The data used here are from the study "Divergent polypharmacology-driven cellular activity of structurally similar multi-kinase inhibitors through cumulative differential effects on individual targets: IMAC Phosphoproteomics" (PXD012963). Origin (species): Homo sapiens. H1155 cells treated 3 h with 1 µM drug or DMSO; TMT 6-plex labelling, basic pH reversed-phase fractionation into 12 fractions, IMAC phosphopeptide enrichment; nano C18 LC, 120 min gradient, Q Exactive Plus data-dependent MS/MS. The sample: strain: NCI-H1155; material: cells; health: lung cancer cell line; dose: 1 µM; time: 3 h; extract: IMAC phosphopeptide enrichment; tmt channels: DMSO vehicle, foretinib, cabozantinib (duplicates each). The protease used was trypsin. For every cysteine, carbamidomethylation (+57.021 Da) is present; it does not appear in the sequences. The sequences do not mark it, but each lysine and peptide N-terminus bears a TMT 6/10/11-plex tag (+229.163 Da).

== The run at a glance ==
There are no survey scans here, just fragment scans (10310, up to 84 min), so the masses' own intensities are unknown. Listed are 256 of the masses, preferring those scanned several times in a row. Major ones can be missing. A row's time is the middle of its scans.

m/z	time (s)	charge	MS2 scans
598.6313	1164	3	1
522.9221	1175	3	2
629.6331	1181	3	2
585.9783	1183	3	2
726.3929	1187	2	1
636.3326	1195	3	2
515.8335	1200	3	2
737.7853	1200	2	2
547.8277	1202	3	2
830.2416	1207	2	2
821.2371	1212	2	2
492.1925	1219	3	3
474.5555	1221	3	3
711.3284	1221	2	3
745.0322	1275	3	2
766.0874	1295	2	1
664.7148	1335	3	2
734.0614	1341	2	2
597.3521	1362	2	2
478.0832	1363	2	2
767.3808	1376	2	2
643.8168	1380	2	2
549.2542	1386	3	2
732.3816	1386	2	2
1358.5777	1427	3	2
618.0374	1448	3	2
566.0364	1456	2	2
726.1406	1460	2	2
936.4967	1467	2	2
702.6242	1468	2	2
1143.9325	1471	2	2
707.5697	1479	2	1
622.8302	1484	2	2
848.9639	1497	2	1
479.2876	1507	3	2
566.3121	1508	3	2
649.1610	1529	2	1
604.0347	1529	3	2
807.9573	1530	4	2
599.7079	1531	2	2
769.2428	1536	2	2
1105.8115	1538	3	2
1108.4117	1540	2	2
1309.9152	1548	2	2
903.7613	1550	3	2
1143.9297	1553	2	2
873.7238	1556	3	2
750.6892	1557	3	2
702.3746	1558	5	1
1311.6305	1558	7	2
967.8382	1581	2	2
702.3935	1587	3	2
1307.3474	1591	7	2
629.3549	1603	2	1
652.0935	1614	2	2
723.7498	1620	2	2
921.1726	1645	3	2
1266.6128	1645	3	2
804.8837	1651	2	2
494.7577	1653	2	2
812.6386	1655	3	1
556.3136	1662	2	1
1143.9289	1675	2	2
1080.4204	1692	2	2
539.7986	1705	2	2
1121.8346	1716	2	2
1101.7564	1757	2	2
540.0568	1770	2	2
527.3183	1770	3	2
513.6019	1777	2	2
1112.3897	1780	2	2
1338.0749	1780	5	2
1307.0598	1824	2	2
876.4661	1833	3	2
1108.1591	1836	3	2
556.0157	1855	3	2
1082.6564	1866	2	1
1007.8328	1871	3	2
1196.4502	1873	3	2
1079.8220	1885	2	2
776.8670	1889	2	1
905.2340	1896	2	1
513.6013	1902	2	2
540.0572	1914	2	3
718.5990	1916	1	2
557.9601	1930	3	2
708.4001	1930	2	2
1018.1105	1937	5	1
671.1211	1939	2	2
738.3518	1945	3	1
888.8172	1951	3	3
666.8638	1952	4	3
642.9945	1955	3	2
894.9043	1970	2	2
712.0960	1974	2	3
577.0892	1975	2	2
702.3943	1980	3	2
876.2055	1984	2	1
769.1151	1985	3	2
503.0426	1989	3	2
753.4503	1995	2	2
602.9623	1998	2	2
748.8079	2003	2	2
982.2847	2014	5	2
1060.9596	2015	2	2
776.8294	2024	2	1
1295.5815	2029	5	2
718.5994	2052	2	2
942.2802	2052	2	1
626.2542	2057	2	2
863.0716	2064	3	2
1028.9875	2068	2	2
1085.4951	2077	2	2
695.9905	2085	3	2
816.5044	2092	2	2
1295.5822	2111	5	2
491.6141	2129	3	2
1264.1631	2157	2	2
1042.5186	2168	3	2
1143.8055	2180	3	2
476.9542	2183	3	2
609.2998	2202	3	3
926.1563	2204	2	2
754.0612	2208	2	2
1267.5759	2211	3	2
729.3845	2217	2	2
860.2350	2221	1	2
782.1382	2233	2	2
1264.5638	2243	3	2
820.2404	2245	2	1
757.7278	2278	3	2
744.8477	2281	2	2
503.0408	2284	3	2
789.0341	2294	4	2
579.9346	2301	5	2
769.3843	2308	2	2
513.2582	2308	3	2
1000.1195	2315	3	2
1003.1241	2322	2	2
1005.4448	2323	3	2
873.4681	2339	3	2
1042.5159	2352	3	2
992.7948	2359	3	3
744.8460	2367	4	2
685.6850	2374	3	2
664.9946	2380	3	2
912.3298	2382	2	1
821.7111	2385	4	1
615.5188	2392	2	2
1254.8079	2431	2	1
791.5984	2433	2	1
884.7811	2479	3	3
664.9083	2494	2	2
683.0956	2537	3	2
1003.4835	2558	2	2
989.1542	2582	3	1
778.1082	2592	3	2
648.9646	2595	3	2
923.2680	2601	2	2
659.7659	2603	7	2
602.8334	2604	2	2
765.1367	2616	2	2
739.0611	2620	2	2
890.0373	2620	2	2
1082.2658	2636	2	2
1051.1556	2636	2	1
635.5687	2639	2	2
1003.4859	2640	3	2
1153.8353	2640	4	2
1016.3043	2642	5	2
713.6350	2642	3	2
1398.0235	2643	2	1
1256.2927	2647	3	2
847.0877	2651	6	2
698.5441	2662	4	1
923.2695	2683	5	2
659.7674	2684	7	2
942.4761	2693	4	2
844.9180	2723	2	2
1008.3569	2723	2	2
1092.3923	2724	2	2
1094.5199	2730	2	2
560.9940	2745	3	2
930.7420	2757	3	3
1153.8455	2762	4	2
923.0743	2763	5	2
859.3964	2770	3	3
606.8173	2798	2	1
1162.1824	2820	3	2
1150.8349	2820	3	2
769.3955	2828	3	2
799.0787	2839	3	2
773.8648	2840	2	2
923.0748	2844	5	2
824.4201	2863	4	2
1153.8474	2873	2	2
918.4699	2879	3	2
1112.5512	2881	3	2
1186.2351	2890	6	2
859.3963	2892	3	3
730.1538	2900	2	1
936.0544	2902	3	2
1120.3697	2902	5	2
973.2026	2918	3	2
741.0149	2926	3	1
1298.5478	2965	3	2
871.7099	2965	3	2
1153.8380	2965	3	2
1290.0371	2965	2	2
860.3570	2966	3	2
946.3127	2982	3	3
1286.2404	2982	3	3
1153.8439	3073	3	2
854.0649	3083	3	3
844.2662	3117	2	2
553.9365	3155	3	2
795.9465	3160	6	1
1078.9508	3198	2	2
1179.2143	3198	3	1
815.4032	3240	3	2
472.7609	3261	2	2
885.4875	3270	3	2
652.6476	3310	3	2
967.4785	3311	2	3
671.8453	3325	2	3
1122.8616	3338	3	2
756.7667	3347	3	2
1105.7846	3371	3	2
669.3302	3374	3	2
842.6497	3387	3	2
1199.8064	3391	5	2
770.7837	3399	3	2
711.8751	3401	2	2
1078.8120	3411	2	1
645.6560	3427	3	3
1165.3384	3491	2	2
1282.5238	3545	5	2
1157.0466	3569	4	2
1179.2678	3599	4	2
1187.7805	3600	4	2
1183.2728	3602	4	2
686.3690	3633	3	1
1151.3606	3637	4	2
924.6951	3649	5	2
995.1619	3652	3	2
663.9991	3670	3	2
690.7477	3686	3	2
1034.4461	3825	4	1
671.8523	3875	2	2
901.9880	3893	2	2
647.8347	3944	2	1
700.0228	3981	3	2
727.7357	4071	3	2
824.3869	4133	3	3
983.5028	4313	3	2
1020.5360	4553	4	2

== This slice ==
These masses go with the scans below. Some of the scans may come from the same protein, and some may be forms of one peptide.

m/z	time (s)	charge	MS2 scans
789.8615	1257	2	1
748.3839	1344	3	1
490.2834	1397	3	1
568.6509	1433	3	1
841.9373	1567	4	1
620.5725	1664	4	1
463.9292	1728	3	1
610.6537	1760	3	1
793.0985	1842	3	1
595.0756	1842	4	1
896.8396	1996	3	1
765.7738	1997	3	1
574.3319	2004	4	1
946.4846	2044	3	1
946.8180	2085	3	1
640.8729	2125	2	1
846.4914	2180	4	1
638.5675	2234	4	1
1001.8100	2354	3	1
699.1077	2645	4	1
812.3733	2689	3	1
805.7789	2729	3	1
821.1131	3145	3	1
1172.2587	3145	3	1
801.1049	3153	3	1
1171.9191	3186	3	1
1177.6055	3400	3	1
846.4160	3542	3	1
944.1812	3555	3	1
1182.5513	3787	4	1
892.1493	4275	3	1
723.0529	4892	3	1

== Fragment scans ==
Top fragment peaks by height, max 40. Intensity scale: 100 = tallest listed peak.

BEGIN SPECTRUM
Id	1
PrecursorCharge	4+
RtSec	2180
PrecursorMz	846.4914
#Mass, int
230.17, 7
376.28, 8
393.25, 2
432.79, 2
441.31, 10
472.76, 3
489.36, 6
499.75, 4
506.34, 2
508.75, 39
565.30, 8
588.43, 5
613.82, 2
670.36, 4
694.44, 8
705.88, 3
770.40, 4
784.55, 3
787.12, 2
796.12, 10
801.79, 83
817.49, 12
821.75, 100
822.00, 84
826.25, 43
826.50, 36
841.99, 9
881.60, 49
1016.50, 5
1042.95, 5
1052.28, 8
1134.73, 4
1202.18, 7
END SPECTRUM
Leading candidate: SNGREQDLPLAEAVRPKT(ph)PPVVIK with an M+1 precursor (prob. 0.90)
From: Synapse-associated protein 1 (SYAP1, Q96A49)
Assignments:
230.17,cleaved tag
376.28,y1
393.25,internal PPVV
441.31,y6++
489.36,y2
499.75,b7-H2O++
506.34,internal PPVVI
508.75,b7++
565.30,b8++
588.43,y3
613.82,b9++
670.36,b10++
705.88,b11++
770.40,b12++
784.55,y5
821.75,p-H3PO4++++
822.00,p-H3PO4++++ M+1
841.99,p-NH3++++
881.60,y6
1016.50,b7
1134.73,y17-H3PO4++
1202.18,b18-H3PO4++

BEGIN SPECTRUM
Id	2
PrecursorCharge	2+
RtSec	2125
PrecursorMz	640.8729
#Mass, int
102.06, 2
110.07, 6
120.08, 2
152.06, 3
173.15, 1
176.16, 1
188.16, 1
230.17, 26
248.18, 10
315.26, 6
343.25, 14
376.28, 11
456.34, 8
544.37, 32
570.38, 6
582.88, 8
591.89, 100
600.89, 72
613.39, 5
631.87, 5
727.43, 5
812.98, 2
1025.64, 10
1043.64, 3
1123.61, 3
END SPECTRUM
Leading candidate: LLNS(ph)PAK (prob. 0.98)
From: DNA repair protein REV1 (REV1, Q9UBZ9)
Assignments:
230.17,cleaved tag
315.26,a1
343.25,b1
376.28,y1
456.34,b2
544.37,y3
570.38,b3
591.89,p-H3PO4++
613.39,y4-H3PO4
631.87,p-H2O++
727.43,y5-H3PO4

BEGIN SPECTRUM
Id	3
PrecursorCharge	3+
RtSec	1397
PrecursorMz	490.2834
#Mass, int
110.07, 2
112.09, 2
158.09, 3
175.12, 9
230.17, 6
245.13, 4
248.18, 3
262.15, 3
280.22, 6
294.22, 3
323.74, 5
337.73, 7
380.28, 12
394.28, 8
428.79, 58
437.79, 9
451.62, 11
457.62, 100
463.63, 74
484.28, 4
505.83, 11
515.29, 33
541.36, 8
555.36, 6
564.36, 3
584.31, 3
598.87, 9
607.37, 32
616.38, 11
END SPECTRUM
Leading candidate: KSLS(ph)PGVSR (prob. 0.99)
From: Apoptotic chromatin condensation inducer in the nucleus (ACIN1, Q9UKV3)
Assignments:
112.09,immonium R-NH3
158.09,y1-NH3
175.12,y1
230.17,cleaved tag
245.13,y2-NH3
262.15,y2
294.22,b1++
337.73,b2++
394.28,b3++
428.79,b4-H3PO4++
457.62,p-H3PO4+++
484.28,p-H2O+++
505.83,b6-H3PO4++
515.29,y5
555.36,b7-H3PO4++
584.31,y6-H3PO4
598.87,b8-H3PO4++

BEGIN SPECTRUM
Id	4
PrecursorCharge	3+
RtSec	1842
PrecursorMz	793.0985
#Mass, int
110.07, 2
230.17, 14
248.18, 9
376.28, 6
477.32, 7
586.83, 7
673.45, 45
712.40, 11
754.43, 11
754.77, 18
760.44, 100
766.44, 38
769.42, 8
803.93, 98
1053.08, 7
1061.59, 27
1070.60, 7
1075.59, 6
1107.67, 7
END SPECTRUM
Leading candidate: KFLMECRNS(ph)PVTK (prob. 0.99)
From: Eukaryotic translation initiation factor 4E-binding protein 1 (EIF4EBP1, Q13541)
Assignments:
230.17,cleaved tag
376.28,y1
477.32,y2
586.83,y8-H3PO4++
673.45,y4
712.40,b7++
760.44,p-H3PO4+++
769.42,b8++
803.93,b9-H3PO4++
1107.67,b5

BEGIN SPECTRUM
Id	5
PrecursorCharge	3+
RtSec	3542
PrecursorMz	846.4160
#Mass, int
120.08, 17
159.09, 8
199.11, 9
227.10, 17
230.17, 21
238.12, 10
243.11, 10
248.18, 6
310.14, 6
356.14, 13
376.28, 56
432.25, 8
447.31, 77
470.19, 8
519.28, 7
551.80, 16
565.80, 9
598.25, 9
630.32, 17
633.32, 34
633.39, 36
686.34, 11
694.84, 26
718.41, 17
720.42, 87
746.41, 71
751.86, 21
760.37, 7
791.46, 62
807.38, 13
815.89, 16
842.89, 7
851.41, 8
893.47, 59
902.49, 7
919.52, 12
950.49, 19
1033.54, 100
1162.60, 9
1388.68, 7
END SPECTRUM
Leading candidate: M(ox)ASNIFGT(ph)PEENQASWAK with an M+2 precursor (prob. 0.45); else M(ox)AS(ph)NIFGTPEENQASWAK with an M+2 precursor (prob. 0.40)
Too few site-determining ions to place the modification firmly.
From: Jupiter microtubule associated homolog 1 (JPT1, Q9UK76)
Assignments for the leading candidate:
120.08,immonium F
159.09,immonium W
199.11,internal PE-CO
227.10,internal PE
230.17,cleaved tag
243.11,internal NQ
356.14,internal PEE
376.28,y1
447.31,y2
470.19,internal PEEN
598.25,internal PEENQ
633.39,y3
686.34,y10-NH3++
720.42,y4
791.46,y5
902.49,y6-NH3
919.52,y6
1162.60,y8

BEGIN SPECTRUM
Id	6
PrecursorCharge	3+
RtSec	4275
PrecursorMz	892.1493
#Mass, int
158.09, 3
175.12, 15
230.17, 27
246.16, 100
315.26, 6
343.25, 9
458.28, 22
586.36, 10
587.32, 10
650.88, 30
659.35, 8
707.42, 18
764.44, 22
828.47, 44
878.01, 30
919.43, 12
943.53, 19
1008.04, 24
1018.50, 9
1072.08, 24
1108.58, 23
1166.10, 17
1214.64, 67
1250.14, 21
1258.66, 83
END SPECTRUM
Leading candidate: IDEINKELNQVMEQLGDAR with an M+1 precursor (prob. 0.99)
From: Structural maintenance of chromosomes protein 1A (SMC1A, Q14683)
Assignments:
158.09,y1-NH3
175.12,y1
230.17,cleaved tag
246.16,y2
315.26,a1
343.25,b1
458.28,b2
586.36,b6++
587.32,b3
650.88,b7++
659.35,y6
707.42,b8++
764.44,b9++
828.47,b10++
878.01,b11++
919.43,y8
943.53,b12++
1008.04,b13++
1018.50,y9
1072.08,b14++
1108.58,y17++
1166.10,y18++
1214.64,b17++

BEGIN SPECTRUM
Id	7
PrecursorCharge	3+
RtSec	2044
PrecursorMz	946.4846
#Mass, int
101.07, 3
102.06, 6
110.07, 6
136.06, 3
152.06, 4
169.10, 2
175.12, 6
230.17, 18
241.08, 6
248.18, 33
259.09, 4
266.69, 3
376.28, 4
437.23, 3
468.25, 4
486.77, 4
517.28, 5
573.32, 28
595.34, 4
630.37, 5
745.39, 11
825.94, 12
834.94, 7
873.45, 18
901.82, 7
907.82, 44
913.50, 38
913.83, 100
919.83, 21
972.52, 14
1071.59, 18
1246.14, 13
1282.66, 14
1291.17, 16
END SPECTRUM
Leading candidate: ASEIDQVVPAAQSS(ph)PINCEKR (prob. 0.80); else ASEIDQVVPAAQS(ph)SPINCEKR (prob. 0.15)
Too few site-determining ions to place the modification firmly.
From: Ubiquitin carboxyl-terminal hydrolase 1 (USP1, O94782)
Assignments for the leading candidate:
101.07,immonium Q
102.06,immonium E
169.10,internal PA
175.12,y1
230.17,cleaved tag
266.69,y2++
468.25,y5++
517.28,b3
573.32,y7++
630.37,b4
745.39,b5
834.94,y13-H3PO4++
873.45,b6
913.83,p-H3PO4+++
972.52,b7
1071.59,b8

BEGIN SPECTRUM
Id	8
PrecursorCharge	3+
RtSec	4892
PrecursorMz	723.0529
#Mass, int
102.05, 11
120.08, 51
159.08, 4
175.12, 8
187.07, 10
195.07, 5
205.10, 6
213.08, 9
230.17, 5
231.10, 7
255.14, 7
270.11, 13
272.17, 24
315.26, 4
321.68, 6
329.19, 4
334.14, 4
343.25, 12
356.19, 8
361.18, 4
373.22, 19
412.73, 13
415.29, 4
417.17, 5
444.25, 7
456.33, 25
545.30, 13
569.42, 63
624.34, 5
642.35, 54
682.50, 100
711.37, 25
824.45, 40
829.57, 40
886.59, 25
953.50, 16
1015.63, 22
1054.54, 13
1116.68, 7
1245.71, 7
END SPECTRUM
Leading candidate: ILLLFGETELS(ph)PTATPR (prob. 0.99)
From: NFATC2-interacting protein (NFATC2IP, Q8NCF5)
Assignments:
102.05,immonium E
120.08,immonium F
175.12,y1
187.07,internal GE
205.10,internal FG
213.08,internal ET-H2O
230.17,cleaved tag
231.10,internal ET
255.14,y2-NH3
272.17,y2
315.26,a1
321.68,y6++
334.14,internal FGE
343.25,b1
356.19,y3-NH3
373.22,y3
412.73,y8-H3PO4++
444.25,y4
456.33,b2
545.30,y5
569.42,b3
624.34,y6-H2O
642.35,y6
682.50,b4
711.37,y7-H3PO4
824.45,y8-H3PO4
829.57,b5
886.59,b6
953.50,y9-H3PO4
1015.63,b7
1054.54,y10-H3PO4
1116.68,b8
1245.71,b9

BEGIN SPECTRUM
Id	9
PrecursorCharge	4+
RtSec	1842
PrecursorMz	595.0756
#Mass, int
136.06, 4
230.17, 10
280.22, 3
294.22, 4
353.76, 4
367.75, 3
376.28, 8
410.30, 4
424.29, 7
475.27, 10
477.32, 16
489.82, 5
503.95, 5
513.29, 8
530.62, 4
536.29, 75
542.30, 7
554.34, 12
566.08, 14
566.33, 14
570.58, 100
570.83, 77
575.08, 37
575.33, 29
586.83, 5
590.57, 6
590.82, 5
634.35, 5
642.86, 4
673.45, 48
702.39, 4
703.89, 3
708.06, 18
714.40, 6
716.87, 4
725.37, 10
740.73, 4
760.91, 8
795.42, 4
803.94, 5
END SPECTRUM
The same neutral mass as scan 4, in a different charge state and at about the same time. Recurring here: that scan's y1, y2 and y4.
Leading candidate: KFLMECRNS(ph)PVTK (prob. 0.99)
From: Eukaryotic translation initiation factor 4E-binding protein 1 (EIF4EBP1, Q13541)
Assignments:
230.17,cleaved tag
294.22,b1++
367.75,b2++
376.28,y1
424.29,b3++
475.27,b7+++
477.32,y2
489.82,b4++
513.29,b8+++
554.34,b5++
570.58,p-H3PO4++++
570.83,p-H3PO4++++ M+1
586.83,y8-H3PO4++
590.57,p-H2O++++
590.82,p-NH3++++
634.35,b6++
673.45,y4
703.89,b7-NH3++
716.87,y10-H3PO4++
760.91,b8-NH3++
803.94,b9-H3PO4++

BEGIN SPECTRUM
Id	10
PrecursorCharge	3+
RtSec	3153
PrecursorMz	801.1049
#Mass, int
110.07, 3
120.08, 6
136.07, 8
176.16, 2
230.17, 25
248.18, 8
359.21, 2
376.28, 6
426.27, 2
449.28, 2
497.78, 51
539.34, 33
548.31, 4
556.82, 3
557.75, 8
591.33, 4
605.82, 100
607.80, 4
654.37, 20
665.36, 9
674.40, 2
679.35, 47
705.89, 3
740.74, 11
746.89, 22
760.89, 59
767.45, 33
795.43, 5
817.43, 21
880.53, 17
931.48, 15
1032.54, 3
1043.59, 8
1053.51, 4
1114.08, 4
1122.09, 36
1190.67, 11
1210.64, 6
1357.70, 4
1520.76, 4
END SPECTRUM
Leading candidate: T(ph)LKYFDHHGAGIFK (prob. 0.60); else TLKY(ph)FDHHGAGIFK (prob. 0.15)
Too few site-determining ions to place the modification firmly.
From: NXPE family member 2 (NXPE2, Q96DL1), if the peptide is right
Assignments for the leading candidate:
110.07,immonium H
120.08,immonium F
136.07,immonium Y
376.28,y1
548.31,y8++
605.82,y9++
679.35,y10++
760.89,y11++
1210.64,y9
1357.70,y10
1520.76,y11

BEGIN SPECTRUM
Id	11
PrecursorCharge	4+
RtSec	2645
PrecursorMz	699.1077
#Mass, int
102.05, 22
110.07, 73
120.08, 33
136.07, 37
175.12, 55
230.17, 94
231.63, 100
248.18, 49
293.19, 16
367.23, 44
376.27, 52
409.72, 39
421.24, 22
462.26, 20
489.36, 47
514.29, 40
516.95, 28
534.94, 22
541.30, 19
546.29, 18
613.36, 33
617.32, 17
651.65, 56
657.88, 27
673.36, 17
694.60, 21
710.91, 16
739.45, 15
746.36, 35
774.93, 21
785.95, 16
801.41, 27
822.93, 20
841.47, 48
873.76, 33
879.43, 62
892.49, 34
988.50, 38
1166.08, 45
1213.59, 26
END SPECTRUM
Leading candidate: HFVLDECDKMLEQLDMRR (prob. 0.99)
From: ATP-dependent RNA helicase DDX39A (DDX39A, O00148)
Assignments:
102.05,immonium E
110.07,immonium H
120.08,immonium F
175.12,y1
230.17,cleaved tag
231.63,y3++
367.23,b1
409.72,y6++
421.24,b5++
462.26,y3
514.29,b2
516.95,y10+++
534.94,b9+++
613.36,b3
651.65,y13+++
694.60,p-H2O++++
774.93,y10++
841.47,b5
873.76,b17+++
988.50,b12++

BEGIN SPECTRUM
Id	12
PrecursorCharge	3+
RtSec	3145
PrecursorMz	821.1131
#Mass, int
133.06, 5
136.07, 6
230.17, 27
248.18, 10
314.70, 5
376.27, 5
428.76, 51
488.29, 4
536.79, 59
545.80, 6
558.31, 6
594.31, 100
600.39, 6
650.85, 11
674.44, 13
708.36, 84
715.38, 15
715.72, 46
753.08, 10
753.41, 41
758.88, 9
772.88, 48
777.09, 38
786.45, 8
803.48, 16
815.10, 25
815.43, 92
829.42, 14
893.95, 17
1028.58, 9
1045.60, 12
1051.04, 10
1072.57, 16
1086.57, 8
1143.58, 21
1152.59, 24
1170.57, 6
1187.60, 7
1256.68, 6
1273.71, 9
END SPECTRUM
Leading candidate: IERLDTDDLDEIEKIAN with an M+1 precursor (prob. 0.99)
From: ATP-dependent RNA helicase DDX19A (DDX19A, Q9NUU7) (or a close relative)
Assignments:
133.06,y1
230.17,cleaved tag
314.70,b3++
428.76,b5++
536.79,b7++
594.31,b8++
600.39,internal IEK
650.85,b9++
674.44,y4
708.36,b10++
772.88,b11++
786.45,y5-NH3
803.48,y5
815.10,p-NH3+++
815.43,p-NH3+++ M+1
829.42,b12++
893.95,b13++
1028.58,y7-NH3
1045.60,y7
1072.57,b7
1170.57,b8-NH3
1187.60,b8
1256.68,y9-NH3
1273.71,y9

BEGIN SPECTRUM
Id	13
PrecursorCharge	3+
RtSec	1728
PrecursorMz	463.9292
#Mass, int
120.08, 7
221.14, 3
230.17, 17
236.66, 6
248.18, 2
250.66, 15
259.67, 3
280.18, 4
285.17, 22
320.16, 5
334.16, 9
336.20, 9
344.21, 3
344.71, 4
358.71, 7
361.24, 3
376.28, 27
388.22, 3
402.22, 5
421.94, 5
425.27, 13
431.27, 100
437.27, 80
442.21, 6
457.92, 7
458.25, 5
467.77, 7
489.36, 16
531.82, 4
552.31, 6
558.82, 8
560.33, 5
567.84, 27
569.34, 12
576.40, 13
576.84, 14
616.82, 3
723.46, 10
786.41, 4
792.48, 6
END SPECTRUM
Leading candidate: NRS(ph)FSLK (prob. 0.99)
From: ATP-dependent RNA helicase DDX39A (DDX39A, O00148) (or a close relative)
Assignments:
120.08,immonium F
230.17,cleaved tag
250.66,b2++
285.17,b3-H3PO4++
334.16,b3++
344.21,b1
358.71,b4-H3PO4++
376.28,y1
402.22,b5-H3PO4++
431.27,p-H3PO4+++
442.21,b5-H2O++
457.92,p-H2O+++
458.25,p-NH3+++
489.36,y2
569.34,b3-H3PO4
723.46,y4
792.48,y5-H3PO4

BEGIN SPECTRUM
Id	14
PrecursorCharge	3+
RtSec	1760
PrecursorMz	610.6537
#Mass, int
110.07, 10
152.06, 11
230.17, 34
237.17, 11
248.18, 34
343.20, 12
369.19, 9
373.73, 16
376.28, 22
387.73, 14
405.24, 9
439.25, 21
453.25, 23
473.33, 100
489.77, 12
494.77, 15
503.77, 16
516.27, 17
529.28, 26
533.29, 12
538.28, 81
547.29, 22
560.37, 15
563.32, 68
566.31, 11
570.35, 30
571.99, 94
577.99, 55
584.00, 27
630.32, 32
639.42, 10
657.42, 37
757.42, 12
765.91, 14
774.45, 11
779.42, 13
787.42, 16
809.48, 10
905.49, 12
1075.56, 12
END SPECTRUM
Leading candidate: RGPSFMTS(ph)PSPK (prob. 0.90); else RGPSFMT(ph)SPSPK (prob. 0.10)
Too few site-determining ions to place the modification firmly.
From: Claspin (CLSPN, Q9HAW4)
Assignments for the leading candidate:
230.17,cleaved tag
237.17,y2++
376.28,y1
387.73,b5++
453.25,b6++
473.33,y2
494.77,b7-H2O++
503.77,b7++
538.28,b8-H3PO4++
560.37,y3
577.99,p-H3PO4+++
630.32,b10-H3PO4++
657.42,y4
757.42,b5-NH3
774.45,b5
905.49,b6
1075.56,b8-H3PO4

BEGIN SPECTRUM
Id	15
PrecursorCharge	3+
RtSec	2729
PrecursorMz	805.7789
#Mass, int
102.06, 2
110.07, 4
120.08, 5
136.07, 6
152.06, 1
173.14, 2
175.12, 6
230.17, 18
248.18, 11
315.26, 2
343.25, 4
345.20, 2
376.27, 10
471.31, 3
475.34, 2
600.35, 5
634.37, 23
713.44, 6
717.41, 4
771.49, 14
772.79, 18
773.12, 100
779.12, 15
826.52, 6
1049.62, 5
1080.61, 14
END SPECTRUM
Leading candidate: LQELLGPS(ph)PQRDPQAVK with an M+1 precursor (prob. 0.99)
From: Zinc finger protein 263 (ZNF263, O14978)
Assignments:
102.06,immonium E
230.17,cleaved tag
315.26,a1
343.25,b1
376.27,y1
471.31,b2
475.34,y2
600.35,b3
634.37,y9++
713.44,b4
717.41,y11-H3PO4++
771.49,y5
772.79,p-H3PO4+++
773.12,p-H3PO4+++ M+1
826.52,b5
1049.62,b8-H3PO4

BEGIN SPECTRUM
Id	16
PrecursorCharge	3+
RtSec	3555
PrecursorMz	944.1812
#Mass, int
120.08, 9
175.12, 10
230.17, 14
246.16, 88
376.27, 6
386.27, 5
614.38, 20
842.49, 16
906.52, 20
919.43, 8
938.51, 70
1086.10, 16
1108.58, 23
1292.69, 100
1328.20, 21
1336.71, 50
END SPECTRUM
Leading candidate: RIDEINKELNQVMEQLGDAR with an M+1 precursor (prob. 0.90)
From: Structural maintenance of chromosomes protein 1A (SMC1A, Q14683)
Assignments:
175.12,y1
230.17,cleaved tag
246.16,y2
386.27,b1
614.38,b3
842.49,b10++
906.52,b11++
919.43,y8
1086.10,b14++
1108.58,y17++
1292.69,b18++
1328.20,b19++

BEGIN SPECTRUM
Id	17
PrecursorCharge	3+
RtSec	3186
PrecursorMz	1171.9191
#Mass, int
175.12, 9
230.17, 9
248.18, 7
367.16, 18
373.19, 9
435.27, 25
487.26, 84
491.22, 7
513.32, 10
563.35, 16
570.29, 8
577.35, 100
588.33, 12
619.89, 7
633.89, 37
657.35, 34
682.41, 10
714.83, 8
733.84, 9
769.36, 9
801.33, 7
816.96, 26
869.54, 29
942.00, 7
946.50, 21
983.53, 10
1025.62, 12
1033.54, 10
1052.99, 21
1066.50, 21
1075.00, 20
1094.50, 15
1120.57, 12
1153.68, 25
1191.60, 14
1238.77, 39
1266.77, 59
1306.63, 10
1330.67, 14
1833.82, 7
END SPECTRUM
Leading candidate: RVVLGDGVQLPPGDYSTTPGGTLFSTT(ph)PGGTR with an M+1 precursor (prob. 0.75); else RVVLGDGVQLPPGDYSTTPGGTLFS(ph)TTPGGTR with an M+1 precursor (prob. 0.05)
Too few site-determining ions to place the modification firmly.
From: Eukaryotic translation initiation factor 4E-binding protein 1 (EIF4EBP1, Q13541)
Assignments for the leading candidate:
175.12,y1
230.17,cleaved tag
367.16,internal PPGD
373.19,y4-NH3
435.27,b6++
487.26,y5
513.32,b8++
570.29,y6-H3PO4
577.35,b9++
633.89,b10++
682.41,b11++
714.83,y14++
816.96,b14++
869.54,b6
942.00,b16++
983.53,b17-H2O++
1025.62,b8
1075.00,y22-H3PO4++
1153.68,b9
1238.77,a10
1266.77,b10
1330.67,y14-H3PO4

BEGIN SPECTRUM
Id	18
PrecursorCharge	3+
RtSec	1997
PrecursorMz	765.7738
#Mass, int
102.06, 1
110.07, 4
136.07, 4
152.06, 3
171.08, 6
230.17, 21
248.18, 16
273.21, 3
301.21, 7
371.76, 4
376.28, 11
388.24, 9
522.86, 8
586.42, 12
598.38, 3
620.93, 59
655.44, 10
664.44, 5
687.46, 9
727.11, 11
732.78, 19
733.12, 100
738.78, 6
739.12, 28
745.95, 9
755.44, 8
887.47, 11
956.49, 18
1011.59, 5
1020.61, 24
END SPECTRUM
Leading candidate: ASPLSSDS(ph)PVKTPIK with an M+1 precursor (prob. 0.98)
From: C2 domain-containing protein 2 (C2CD2, Q9Y426)
Assignments:
230.17,cleaved tag
273.21,a1
301.21,b1
376.28,y1
388.24,b2
522.86,y5++
586.42,y3
598.38,b4
620.93,y7++
655.44,y8-H3PO4++
687.46,y4
732.78,p-H3PO4+++
733.12,p-H3PO4+++ M+1
755.44,b11-H3PO4++
887.47,b7
956.49,b8-H3PO4

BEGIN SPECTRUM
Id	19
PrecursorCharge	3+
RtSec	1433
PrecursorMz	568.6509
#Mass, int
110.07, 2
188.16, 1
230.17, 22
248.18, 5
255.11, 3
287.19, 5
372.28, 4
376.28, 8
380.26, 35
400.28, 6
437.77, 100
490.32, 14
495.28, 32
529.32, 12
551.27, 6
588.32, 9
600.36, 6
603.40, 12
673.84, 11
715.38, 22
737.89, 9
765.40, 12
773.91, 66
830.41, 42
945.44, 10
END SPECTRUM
Leading candidate: GIEADDDRLNK (prob. 0.99)
From: Large ribosomal subunit protein P2 (RPLP2, P05387)
Assignments:
230.17,cleaved tag
287.19,b1
372.28,a2
376.28,y1
380.26,y4++
400.28,b2
437.77,y5++
490.32,y2
495.28,y6++
529.32,b3
551.27,b8++
588.32,y8++
600.36,b4
603.40,y3
715.38,b5
830.41,b6
945.44,b7

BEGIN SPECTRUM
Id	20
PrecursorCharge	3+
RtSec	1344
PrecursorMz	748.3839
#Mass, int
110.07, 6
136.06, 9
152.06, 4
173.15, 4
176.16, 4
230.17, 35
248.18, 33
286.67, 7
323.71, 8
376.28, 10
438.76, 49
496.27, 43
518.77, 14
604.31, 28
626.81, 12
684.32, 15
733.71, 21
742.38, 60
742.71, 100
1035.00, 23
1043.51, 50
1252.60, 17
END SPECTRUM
Leading candidate: TGTFREDTDDTERNK (prob. 0.90)
From: Ubiquitin carboxyl-terminal hydrolase 8 (USP8, P40818)
Assignments:
230.17,cleaved tag
323.71,y3++
376.28,y1
438.76,y5++
496.27,y6++
518.77,b7++
604.31,y8++
626.81,b9++
684.32,b10++
742.38,p-H2O+++
742.71,p-NH3+++
1252.60,b9

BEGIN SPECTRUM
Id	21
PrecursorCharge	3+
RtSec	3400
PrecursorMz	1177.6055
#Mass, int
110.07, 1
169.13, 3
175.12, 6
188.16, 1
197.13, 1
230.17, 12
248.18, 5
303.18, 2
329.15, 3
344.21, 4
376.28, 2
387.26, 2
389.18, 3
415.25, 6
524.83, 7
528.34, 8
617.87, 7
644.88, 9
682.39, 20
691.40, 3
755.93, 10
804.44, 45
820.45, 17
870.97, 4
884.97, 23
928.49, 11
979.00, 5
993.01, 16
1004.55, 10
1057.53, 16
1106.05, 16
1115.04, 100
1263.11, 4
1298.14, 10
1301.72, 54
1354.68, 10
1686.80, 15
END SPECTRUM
Leading candidate: NALYKWEFEESEEDPVTSIPYQLQR with an M+1 precursor (prob. 0.99)
From: Ubiquitin carboxyl-terminal hydrolase 47 (USP47, Q96K76)
Assignments:
169.13,internal PV-CO
175.12,y1
197.13,internal PV
230.17,cleaved tag
303.18,y2
344.21,b1
387.26,a2
389.18,internal PYQ
415.25,b2
524.83,b5++
528.34,b3
617.87,b6++
682.39,b7++
691.40,b4
755.93,b8++
804.44,y6
820.45,b9++
884.97,b10++
928.49,b11++
993.01,b12++
1004.55,y8
1057.53,b13++
1106.05,b14-H2O++
1115.04,b14++
1298.14,b18-H2O++
1301.72,y11
1354.68,b19-H2O++

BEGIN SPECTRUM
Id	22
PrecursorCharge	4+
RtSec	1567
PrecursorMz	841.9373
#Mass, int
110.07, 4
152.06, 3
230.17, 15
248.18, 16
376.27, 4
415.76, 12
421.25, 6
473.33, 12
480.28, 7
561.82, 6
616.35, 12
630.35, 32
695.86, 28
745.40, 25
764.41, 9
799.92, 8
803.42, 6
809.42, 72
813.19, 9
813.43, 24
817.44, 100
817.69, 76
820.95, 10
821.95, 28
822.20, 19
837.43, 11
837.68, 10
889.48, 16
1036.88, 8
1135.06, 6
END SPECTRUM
Leading candidate: KQDEYHMVHLVCTSRT(ph)PPSSPK (prob. 0.45); else KQDEYHMVHLVCTS(ph)RTPPSSPK (prob. 0.20); else KQDEYHMVHLVCTSRTPPSS(ph)PK (prob. 0.15); else KQDEYHMVHLVCT(ph)SRTPPSSPK (prob. 0.10)
Too few site-determining ions to place the modification firmly.
From: Homocysteine-responsive endoplasmic reticulum-resident ubiquitin-like domain member 2 protein (HERPUD2, Q9BSE4)
Assignments for the leading candidate:
110.07,immonium H
230.17,cleaved tag
376.27,y1
415.76,b3++
421.25,y6++
473.33,y2
480.28,b4++
561.82,b5++
630.35,b6++
695.86,b7++
745.40,b8++
764.41,y12-H3PO4++
817.44,p-H3PO4++++
817.69,p-H3PO4++++ M+1
820.95,y13-H3PO4++
837.43,p-H2O++++
837.68,p-NH3++++
889.48,y14-H3PO4++

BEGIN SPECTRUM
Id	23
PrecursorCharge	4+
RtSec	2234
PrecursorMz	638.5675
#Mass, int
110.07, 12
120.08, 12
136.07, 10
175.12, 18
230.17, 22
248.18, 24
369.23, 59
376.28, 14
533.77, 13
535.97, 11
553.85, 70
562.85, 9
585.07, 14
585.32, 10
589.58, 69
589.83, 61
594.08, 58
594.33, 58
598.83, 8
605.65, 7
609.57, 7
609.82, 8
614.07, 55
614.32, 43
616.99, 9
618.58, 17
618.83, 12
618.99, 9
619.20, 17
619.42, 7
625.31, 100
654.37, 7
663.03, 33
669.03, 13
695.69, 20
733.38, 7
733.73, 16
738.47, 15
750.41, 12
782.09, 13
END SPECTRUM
Leading candidate: FLMECRNS(ph)PVTKT(ph)PPR (prob. 0.75); else FLMECRNS(ph)PVT(ph)KTPPR (prob. 0.15)
Too few site-determining ions to place the modification firmly.
From: Eukaryotic translation initiation factor 4E-binding protein 1 (EIF4EBP1, Q13541)
Assignments for the leading candidate:
120.08,immonium F
175.12,y1
230.17,cleaved tag
369.23,y3
533.77,b6++
553.85,y8-H3PO4++
594.33,y8-NH3++
614.07,p-H3PO4++++
614.32,p-H3PO4++++ M+1
625.31,b8-H3PO4++
733.38,internal KT(ph)PP
750.41,b4

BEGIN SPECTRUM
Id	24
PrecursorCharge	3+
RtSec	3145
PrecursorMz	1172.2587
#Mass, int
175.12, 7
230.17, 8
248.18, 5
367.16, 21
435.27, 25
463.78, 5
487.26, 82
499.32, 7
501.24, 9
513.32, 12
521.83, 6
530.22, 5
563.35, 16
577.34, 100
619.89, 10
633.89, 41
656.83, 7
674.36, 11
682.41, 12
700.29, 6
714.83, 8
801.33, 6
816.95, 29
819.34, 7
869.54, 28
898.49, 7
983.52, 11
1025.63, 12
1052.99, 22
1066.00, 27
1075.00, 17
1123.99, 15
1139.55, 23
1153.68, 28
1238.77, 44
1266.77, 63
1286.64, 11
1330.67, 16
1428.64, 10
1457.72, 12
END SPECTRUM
Leading candidate: RVVLGDGVQLPPGDYSTTPGGTLFSTT(ph)PGGTR with an M+2 precursor (prob. 0.55); else RVVLGDGVQLPPGDYSTTPGGTLFS(ph)TTPGGTR with an M+2 precursor (prob. 0.20); else RVVLGDGVQLPPGDYSTTPGGTLFST(ph)TPGGTR with an M+2 precursor (prob. 0.05); else RVVLGDGVQLPPGDYSTTPGGT(ph)LFSTTPGGTR with an M+2 precursor (prob. 0.05)
Too few site-determining ions to place the modification firmly.
From: Eukaryotic translation initiation factor 4E-binding protein 1 (EIF4EBP1, Q13541)
Assignments for the leading candidate:
175.12,y1
230.17,cleaved tag
367.16,internal PPGD
435.27,b6++
463.78,b7++
487.26,y5
513.32,b8++
530.22,internal PPGDY
577.34,b9++
633.89,b10++
682.41,b11++
714.83,y14++
869.54,b6
898.49,b15++
983.52,b17-H2O++
1025.63,b8
1075.00,y22-H3PO4++
1123.99,y22++
1153.68,b9
1238.77,a10
1266.77,b10
1330.67,y14-H3PO4
1428.64,y14

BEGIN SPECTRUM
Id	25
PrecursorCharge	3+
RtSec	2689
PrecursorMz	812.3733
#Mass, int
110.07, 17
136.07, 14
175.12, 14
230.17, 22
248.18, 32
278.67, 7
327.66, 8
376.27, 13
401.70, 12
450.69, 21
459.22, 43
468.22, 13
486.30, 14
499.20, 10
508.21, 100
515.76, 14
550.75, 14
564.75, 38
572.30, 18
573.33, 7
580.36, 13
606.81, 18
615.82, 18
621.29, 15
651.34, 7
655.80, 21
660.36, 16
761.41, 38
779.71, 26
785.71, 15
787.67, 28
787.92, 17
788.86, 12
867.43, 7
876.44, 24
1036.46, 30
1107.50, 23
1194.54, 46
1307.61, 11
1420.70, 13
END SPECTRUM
Leading candidate: T(ph)RSMDDLLSACDTSSPLTR (prob. 0.65); else TRS(ph)MDDLLSACDTSSPLTR (prob. 0.35)
Too few site-determining ions to place the modification firmly.
From: Phosphatidylinositol-3,5-bisphosphate 3-phosphatase MTMR4 (MTMR4, Q9NYA4)
Assignments for the leading candidate:
175.12,y1
230.17,cleaved tag
278.67,b3-H3PO4++
327.66,b3++
401.70,b5-H3PO4++
450.69,b5++
459.22,b6-H3PO4++
486.30,y4
499.20,b6-H2O++
508.21,b6++
515.76,b7-H3PO4++
564.75,b7++
572.30,b8-H3PO4++
573.33,y5
615.82,b9-H3PO4++
621.29,b8++
651.34,b10-H3PO4++
655.80,b9-H2O++
660.36,y6
761.41,y7
779.71,p-H3PO4+++
788.86,b12-H3PO4++
876.44,y8
1036.46,y9
1107.50,y10
1194.54,y11
1307.61,y12
1420.70,y13

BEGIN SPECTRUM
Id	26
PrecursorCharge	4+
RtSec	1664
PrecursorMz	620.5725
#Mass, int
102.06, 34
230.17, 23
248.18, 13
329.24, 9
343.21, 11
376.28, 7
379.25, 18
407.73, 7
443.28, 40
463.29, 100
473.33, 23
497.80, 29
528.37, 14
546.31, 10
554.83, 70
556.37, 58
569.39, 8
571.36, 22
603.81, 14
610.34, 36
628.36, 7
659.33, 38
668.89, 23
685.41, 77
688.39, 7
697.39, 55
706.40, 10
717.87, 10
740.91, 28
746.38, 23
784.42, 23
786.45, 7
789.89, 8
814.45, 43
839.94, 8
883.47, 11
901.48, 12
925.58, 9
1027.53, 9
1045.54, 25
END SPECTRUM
Leading candidate: VNLEESSGVENS(ph)PAGARPK (prob. 0.99)
From: Sec1 family domain-containing protein 1 (SCFD1, Q8WVM8)
Assignments:
102.06,immonium E
230.17,cleaved tag
329.24,b1
376.28,y1
379.25,y5++
443.28,b2
463.29,y7++
473.33,y2
497.80,y8-H3PO4++
528.37,a3
554.83,y9-H3PO4++
556.37,b3
603.81,y9++
659.33,y10-H2O++
668.89,y11-H3PO4++
685.41,b4
697.39,y12-H3PO4++
717.87,y11++
740.91,y13-H3PO4++
746.38,y12++
784.42,y14-H3PO4++
786.45,a5
789.89,y13++
814.45,b5
883.47,b6-H2O
901.48,b6
925.58,y7
1027.53,b8-H2O
1045.54,b8

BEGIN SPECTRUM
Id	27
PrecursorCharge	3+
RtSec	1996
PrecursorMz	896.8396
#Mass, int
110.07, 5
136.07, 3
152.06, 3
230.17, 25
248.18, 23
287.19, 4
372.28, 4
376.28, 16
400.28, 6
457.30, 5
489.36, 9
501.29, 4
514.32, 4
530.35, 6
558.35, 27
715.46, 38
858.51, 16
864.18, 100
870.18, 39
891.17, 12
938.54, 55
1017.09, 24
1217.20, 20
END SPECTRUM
Leading candidate: GIGTPPNTTPIKNGS(ph)PEIK (prob. 0.80); else GIGTPPNTT(ph)PIKNGSPEIK (prob. 0.10)
Too few site-determining ions to place the modification firmly.
From: Histone-lysine N-methyltransferase NSD2 (NSD2, O96028)
Assignments for the leading candidate:
230.17,cleaved tag
287.19,b1
372.28,a2
376.28,y1
400.28,b2
457.30,b3
489.36,y2
530.35,a4
558.35,b4
715.46,y4
864.18,p-H3PO4+++
891.17,p-NH3+++
938.54,b15-H3PO4++
1017.09,y15-H3PO4++

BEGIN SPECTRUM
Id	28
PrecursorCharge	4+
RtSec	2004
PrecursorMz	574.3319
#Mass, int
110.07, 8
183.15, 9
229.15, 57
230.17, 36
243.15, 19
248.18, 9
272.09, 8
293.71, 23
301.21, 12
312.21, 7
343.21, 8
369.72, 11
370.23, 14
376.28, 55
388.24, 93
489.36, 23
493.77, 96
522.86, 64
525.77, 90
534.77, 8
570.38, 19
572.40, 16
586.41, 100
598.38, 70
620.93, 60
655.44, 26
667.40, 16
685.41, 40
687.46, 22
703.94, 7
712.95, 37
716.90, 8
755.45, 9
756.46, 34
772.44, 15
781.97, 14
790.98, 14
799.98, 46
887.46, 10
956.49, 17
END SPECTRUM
Leading candidate: ASPLSSDS(ph)PVKTPIK (prob. 0.99)
From: C2 domain-containing protein 2 (C2CD2, Q9Y426)
Assignments:
230.17,cleaved tag
293.71,y3++
301.21,b1
370.23,b2-H2O
376.28,y1
388.24,b2
489.36,y2
522.86,y5++
570.38,a4
572.40,y6++
586.41,y3
598.38,b4
620.93,y7++
655.44,y8-H3PO4++
667.40,b5-H2O
685.41,b5
687.46,y4
712.95,y9-H3PO4++
756.46,y10-H3PO4++
772.44,b6
799.98,y11-H3PO4++
887.46,b7
956.49,b8-H3PO4

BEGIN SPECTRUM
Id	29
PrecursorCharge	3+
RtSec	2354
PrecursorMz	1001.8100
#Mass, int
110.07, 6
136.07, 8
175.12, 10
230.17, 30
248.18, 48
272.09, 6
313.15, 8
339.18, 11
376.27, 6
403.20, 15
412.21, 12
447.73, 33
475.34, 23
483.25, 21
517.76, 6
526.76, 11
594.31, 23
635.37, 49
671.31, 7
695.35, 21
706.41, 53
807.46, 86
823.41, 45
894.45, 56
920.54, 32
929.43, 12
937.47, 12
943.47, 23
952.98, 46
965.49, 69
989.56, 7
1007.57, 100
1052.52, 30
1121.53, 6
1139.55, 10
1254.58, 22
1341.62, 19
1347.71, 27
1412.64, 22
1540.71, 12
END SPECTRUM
Leading candidate: YSTNGKIT(ph)FDDY(ph)IACCVK with an M+1 precursor (prob. 0.25); else YS(ph)TNGKIT(ph)FDDYIACCVK with an M+1 precursor (prob. 0.05); else YS(ph)TNGKITFDDY(ph)IACCVK with an M+1 precursor (prob. 0.05)
Too few site-determining ions to place the modification firmly.
From: Sorcin (SRI, P30626), if the peptide is right
Assignments for the leading candidate:
230.17,cleaved tag
376.27,y1
475.34,y2
635.37,y3
695.35,b4

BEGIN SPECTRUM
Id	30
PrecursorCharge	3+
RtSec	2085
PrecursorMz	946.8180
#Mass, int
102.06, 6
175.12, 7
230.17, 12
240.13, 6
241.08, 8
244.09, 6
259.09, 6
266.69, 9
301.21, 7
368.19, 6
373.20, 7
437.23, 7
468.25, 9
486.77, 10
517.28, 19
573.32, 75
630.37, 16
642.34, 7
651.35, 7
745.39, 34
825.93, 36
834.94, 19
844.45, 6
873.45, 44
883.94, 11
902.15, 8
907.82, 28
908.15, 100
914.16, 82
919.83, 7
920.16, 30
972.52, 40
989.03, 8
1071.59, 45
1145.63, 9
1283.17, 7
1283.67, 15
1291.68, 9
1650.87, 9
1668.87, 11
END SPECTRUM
Leading candidate: ASEIDQVVPAAQSS(ph)PINCEKR with an M+1 precursor (prob. 0.85); else ASEIDQVVPAAQS(ph)SPINCEKR with an M+1 precursor (prob. 0.10)
Too few site-determining ions to place the modification firmly.
From: Ubiquitin carboxyl-terminal hydrolase 1 (USP1, O94782)
Assignments for the leading candidate:
102.06,immonium E
175.12,y1
230.17,cleaved tag
240.13,internal PAA
244.09,internal DQ
266.69,y2++
301.21,b1
368.19,internal PAAQ
468.25,y5++
517.28,b3
573.32,y7++
630.37,b4
651.35,y9-H3PO4++
745.39,b5
834.94,y13-H3PO4++
873.45,b6
972.52,b7
1071.59,b8
1145.63,y7
1283.17,b20-H3PO4++
1283.67,b20-H3PO4++ M+1
1668.87,y13-H3PO4

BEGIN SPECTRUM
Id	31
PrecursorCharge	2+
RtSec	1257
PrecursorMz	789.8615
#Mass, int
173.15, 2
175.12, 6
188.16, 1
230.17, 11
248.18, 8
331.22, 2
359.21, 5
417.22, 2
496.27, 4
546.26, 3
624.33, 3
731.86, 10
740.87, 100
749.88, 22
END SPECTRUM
Leading candidate: EHQS(ph)LEENQR (prob. 0.99)
From: Ubiquitin carboxyl-terminal hydrolase 1 (USP1, O94782)
Assignments:
175.12,y1
230.17,cleaved tag
331.22,a1
359.21,b1
417.22,y3
496.27,b2
546.26,y4
624.33,b3
740.87,p-H3PO4++

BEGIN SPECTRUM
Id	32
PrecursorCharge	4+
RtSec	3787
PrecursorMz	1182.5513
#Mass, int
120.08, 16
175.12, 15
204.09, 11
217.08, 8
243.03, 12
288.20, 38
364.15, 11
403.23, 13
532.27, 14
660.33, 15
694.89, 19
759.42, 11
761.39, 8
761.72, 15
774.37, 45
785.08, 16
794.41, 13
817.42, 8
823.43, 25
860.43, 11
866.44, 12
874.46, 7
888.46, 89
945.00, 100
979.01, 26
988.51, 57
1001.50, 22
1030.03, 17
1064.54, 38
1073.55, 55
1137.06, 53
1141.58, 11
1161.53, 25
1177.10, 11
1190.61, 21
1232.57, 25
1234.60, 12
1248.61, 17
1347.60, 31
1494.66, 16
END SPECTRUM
Leading candidate: SQLKTQEDEEEISTS(ph)PGVSEFVSDAFDACNLNQEDLR with an M+1 precursor (prob. 0.55); else SQLKTQEDEEEIST(ph)SPGVSEFVSDAFDACNLNQEDLR with an M+1 precursor (prob. 0.15); else SQLKTQEDEEEIS(ph)TSPGVSEFVSDAFDACNLNQEDLR with an M+1 precursor (prob. 0.10); else SQLKTQEDEEEISTSPGVSEFVS(ph)DAFDACNLNQEDLR with an M+1 precursor (prob. 0.05)
Too few site-determining ions to place the modification firmly.
From: Synapse-associated protein 1 (SYAP1, Q96A49)
Assignments for the leading candidate:
120.08,immonium F
175.12,y1
217.08,internal SE
288.20,y2
364.15,internal SEF
403.23,y3
532.27,y4
660.33,y5
694.89,b8++
759.42,b9++
774.37,y6
888.46,b11++
945.00,b12++
988.51,b13++
1001.50,y8
1030.03,b14-H2O++
1073.55,b15-H3PO4++
1161.53,y9
1232.57,y10
1347.60,y11
1494.66,y12

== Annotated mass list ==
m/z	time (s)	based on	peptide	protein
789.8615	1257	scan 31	EHQS(ph)LEENQR	USP1
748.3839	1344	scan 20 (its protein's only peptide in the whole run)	TGTFREDTDDTERNK	USP8 (rests on one peptide)
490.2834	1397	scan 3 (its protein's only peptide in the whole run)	KSLS(ph)PGVSR	ACIN1 (rests on one peptide)
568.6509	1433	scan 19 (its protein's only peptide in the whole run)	GIEADDDRLNK	RPLP2 (rests on one peptide)
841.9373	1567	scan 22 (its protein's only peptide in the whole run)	KQDEYHMVHLVCTSRT(ph)PPSSPK (site uncertain)	HERPUD2 (rests on one peptide)
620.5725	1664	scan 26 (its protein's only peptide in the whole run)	VNLEESSGVENS(ph)PAGARPK	SCFD1 (rests on one peptide)
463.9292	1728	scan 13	NRS(ph)FSLK	DDX39A (or a close relative)
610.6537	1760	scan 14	RGPSFMTS(ph)PSPK (site uncertain)	CLSPN
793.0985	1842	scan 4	KFLMECRNS(ph)PVTK	EIF4EBP1
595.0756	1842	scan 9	KFLMECRNS(ph)PVTK	EIF4EBP1
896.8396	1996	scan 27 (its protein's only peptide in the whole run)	GIGTPPNTTPIKNGS(ph)PEIK (site uncertain)	NSD2 (rests on one peptide)
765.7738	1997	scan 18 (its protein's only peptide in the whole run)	ASPLSSDS(ph)PVKTPIK with an M+1 precursor	C2CD2 (rests on one peptide)
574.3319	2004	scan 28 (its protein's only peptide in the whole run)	ASPLSSDS(ph)PVKTPIK	C2CD2 (rests on one peptide)
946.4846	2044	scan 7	ASEIDQVVPAAQSS(ph)PINCEKR (site uncertain)	USP1
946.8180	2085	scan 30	ASEIDQVVPAAQSS(ph)PINCEKR with an M+1 precursor (site uncertain)	USP1
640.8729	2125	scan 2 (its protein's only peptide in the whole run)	LLNS(ph)PAK	REV1 (rests on one peptide)
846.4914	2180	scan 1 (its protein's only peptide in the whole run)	SNGREQDLPLAEAVRPKT(ph)PPVVIK with an M+1 precursor	SYAP1 (rests on one peptide)
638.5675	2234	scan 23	FLMECRNS(ph)PVTKT(ph)PPR (site uncertain)	EIF4EBP1
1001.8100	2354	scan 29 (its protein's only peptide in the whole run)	YSTNGKIT(ph)FDDY(ph)IACCVK with an M+1 precursor (only a guess)	SRI, if the peptide is right (rests on one peptide)
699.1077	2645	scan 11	HFVLDECDKMLEQLDMRR	DDX39A
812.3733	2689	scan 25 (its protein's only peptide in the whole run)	T(ph)RSMDDLLSACDTSSPLTR (site uncertain)	MTMR4 (rests on one peptide)
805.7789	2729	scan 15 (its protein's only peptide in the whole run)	LQELLGPS(ph)PQRDPQAVK with an M+1 precursor	ZNF263 (rests on one peptide)
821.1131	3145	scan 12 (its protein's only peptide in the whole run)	IERLDTDDLDEIEKIAN with an M+1 precursor	DDX19A (or a close relative) (rests on one peptide)
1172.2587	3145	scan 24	RVVLGDGVQLPPGDYSTTPGGTLFSTT(ph)PGGTR with an M+2 precursor (site uncertain)	EIF4EBP1
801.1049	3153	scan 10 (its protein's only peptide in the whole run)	T(ph)LKYFDHHGAGIFK (uncertain)	NXPE2, if the peptide is right (rests on one peptide)
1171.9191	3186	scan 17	RVVLGDGVQLPPGDYSTTPGGTLFSTT(ph)PGGTR with an M+1 precursor (site uncertain)	EIF4EBP1
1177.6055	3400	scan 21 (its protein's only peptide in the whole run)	NALYKWEFEESEEDPVTSIPYQLQR with an M+1 precursor	USP47 (rests on one peptide)
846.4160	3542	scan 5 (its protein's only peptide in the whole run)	M(ox)ASNIFGT(ph)PEENQASWAK with an M+2 precursor (site uncertain)	JPT1 (rests on one peptide)
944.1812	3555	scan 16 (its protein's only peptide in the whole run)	RIDEINKELNQVMEQLGDAR with an M+1 precursor	SMC1A (rests on one peptide)
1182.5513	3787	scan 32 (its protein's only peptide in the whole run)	SQLKTQEDEEEISTS(ph)PGVSEFVSDAFDACNLNQEDLR with an M+1 precursor (site uncertain)	SYAP1 (rests on one peptide)
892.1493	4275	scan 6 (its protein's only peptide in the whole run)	IDEINKELNQVMEQLGDAR with an M+1 precursor	SMC1A (rests on one peptide)
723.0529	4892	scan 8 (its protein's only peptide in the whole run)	ILLLFGETELS(ph)PTATPR	NFATC2IP (rests on one peptide)

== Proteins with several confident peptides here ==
- Scans 1 and 32: 2 peptides of Synapse-associated protein 1 (SYAP1, Q96A49). These scans cover residues 231-291 of its 352 residues.
- Scans 4, 9, 17, 23 and 24: 3 peptides of Eukaryotic translation initiation factor 4E-binding protein 1 (EIF4EBP1, Q13541). These scans cover residues 20-51 and 57-73 of its 118 residues.
- Scans 6 and 16: 2 peptides of Structural maintenance of chromosomes protein 1A (SMC1A, Q14683). These scans cover residues 469-488 of its 1233 residues.
- Scans 7, 30 and 31: 2 peptides of Ubiquitin carboxyl-terminal hydrolase 1 (USP1, O94782). These scans cover residues 54-74 and 289-298 of its 785 residues.
- Scans 11 and 13: 2 peptides of ATP-dependent RNA helicase DDX39A (DDX39A, O00148). These scans cover residues 181-187 and 191-208 of its 427 residues. 1 of the peptides could also come from a close relative.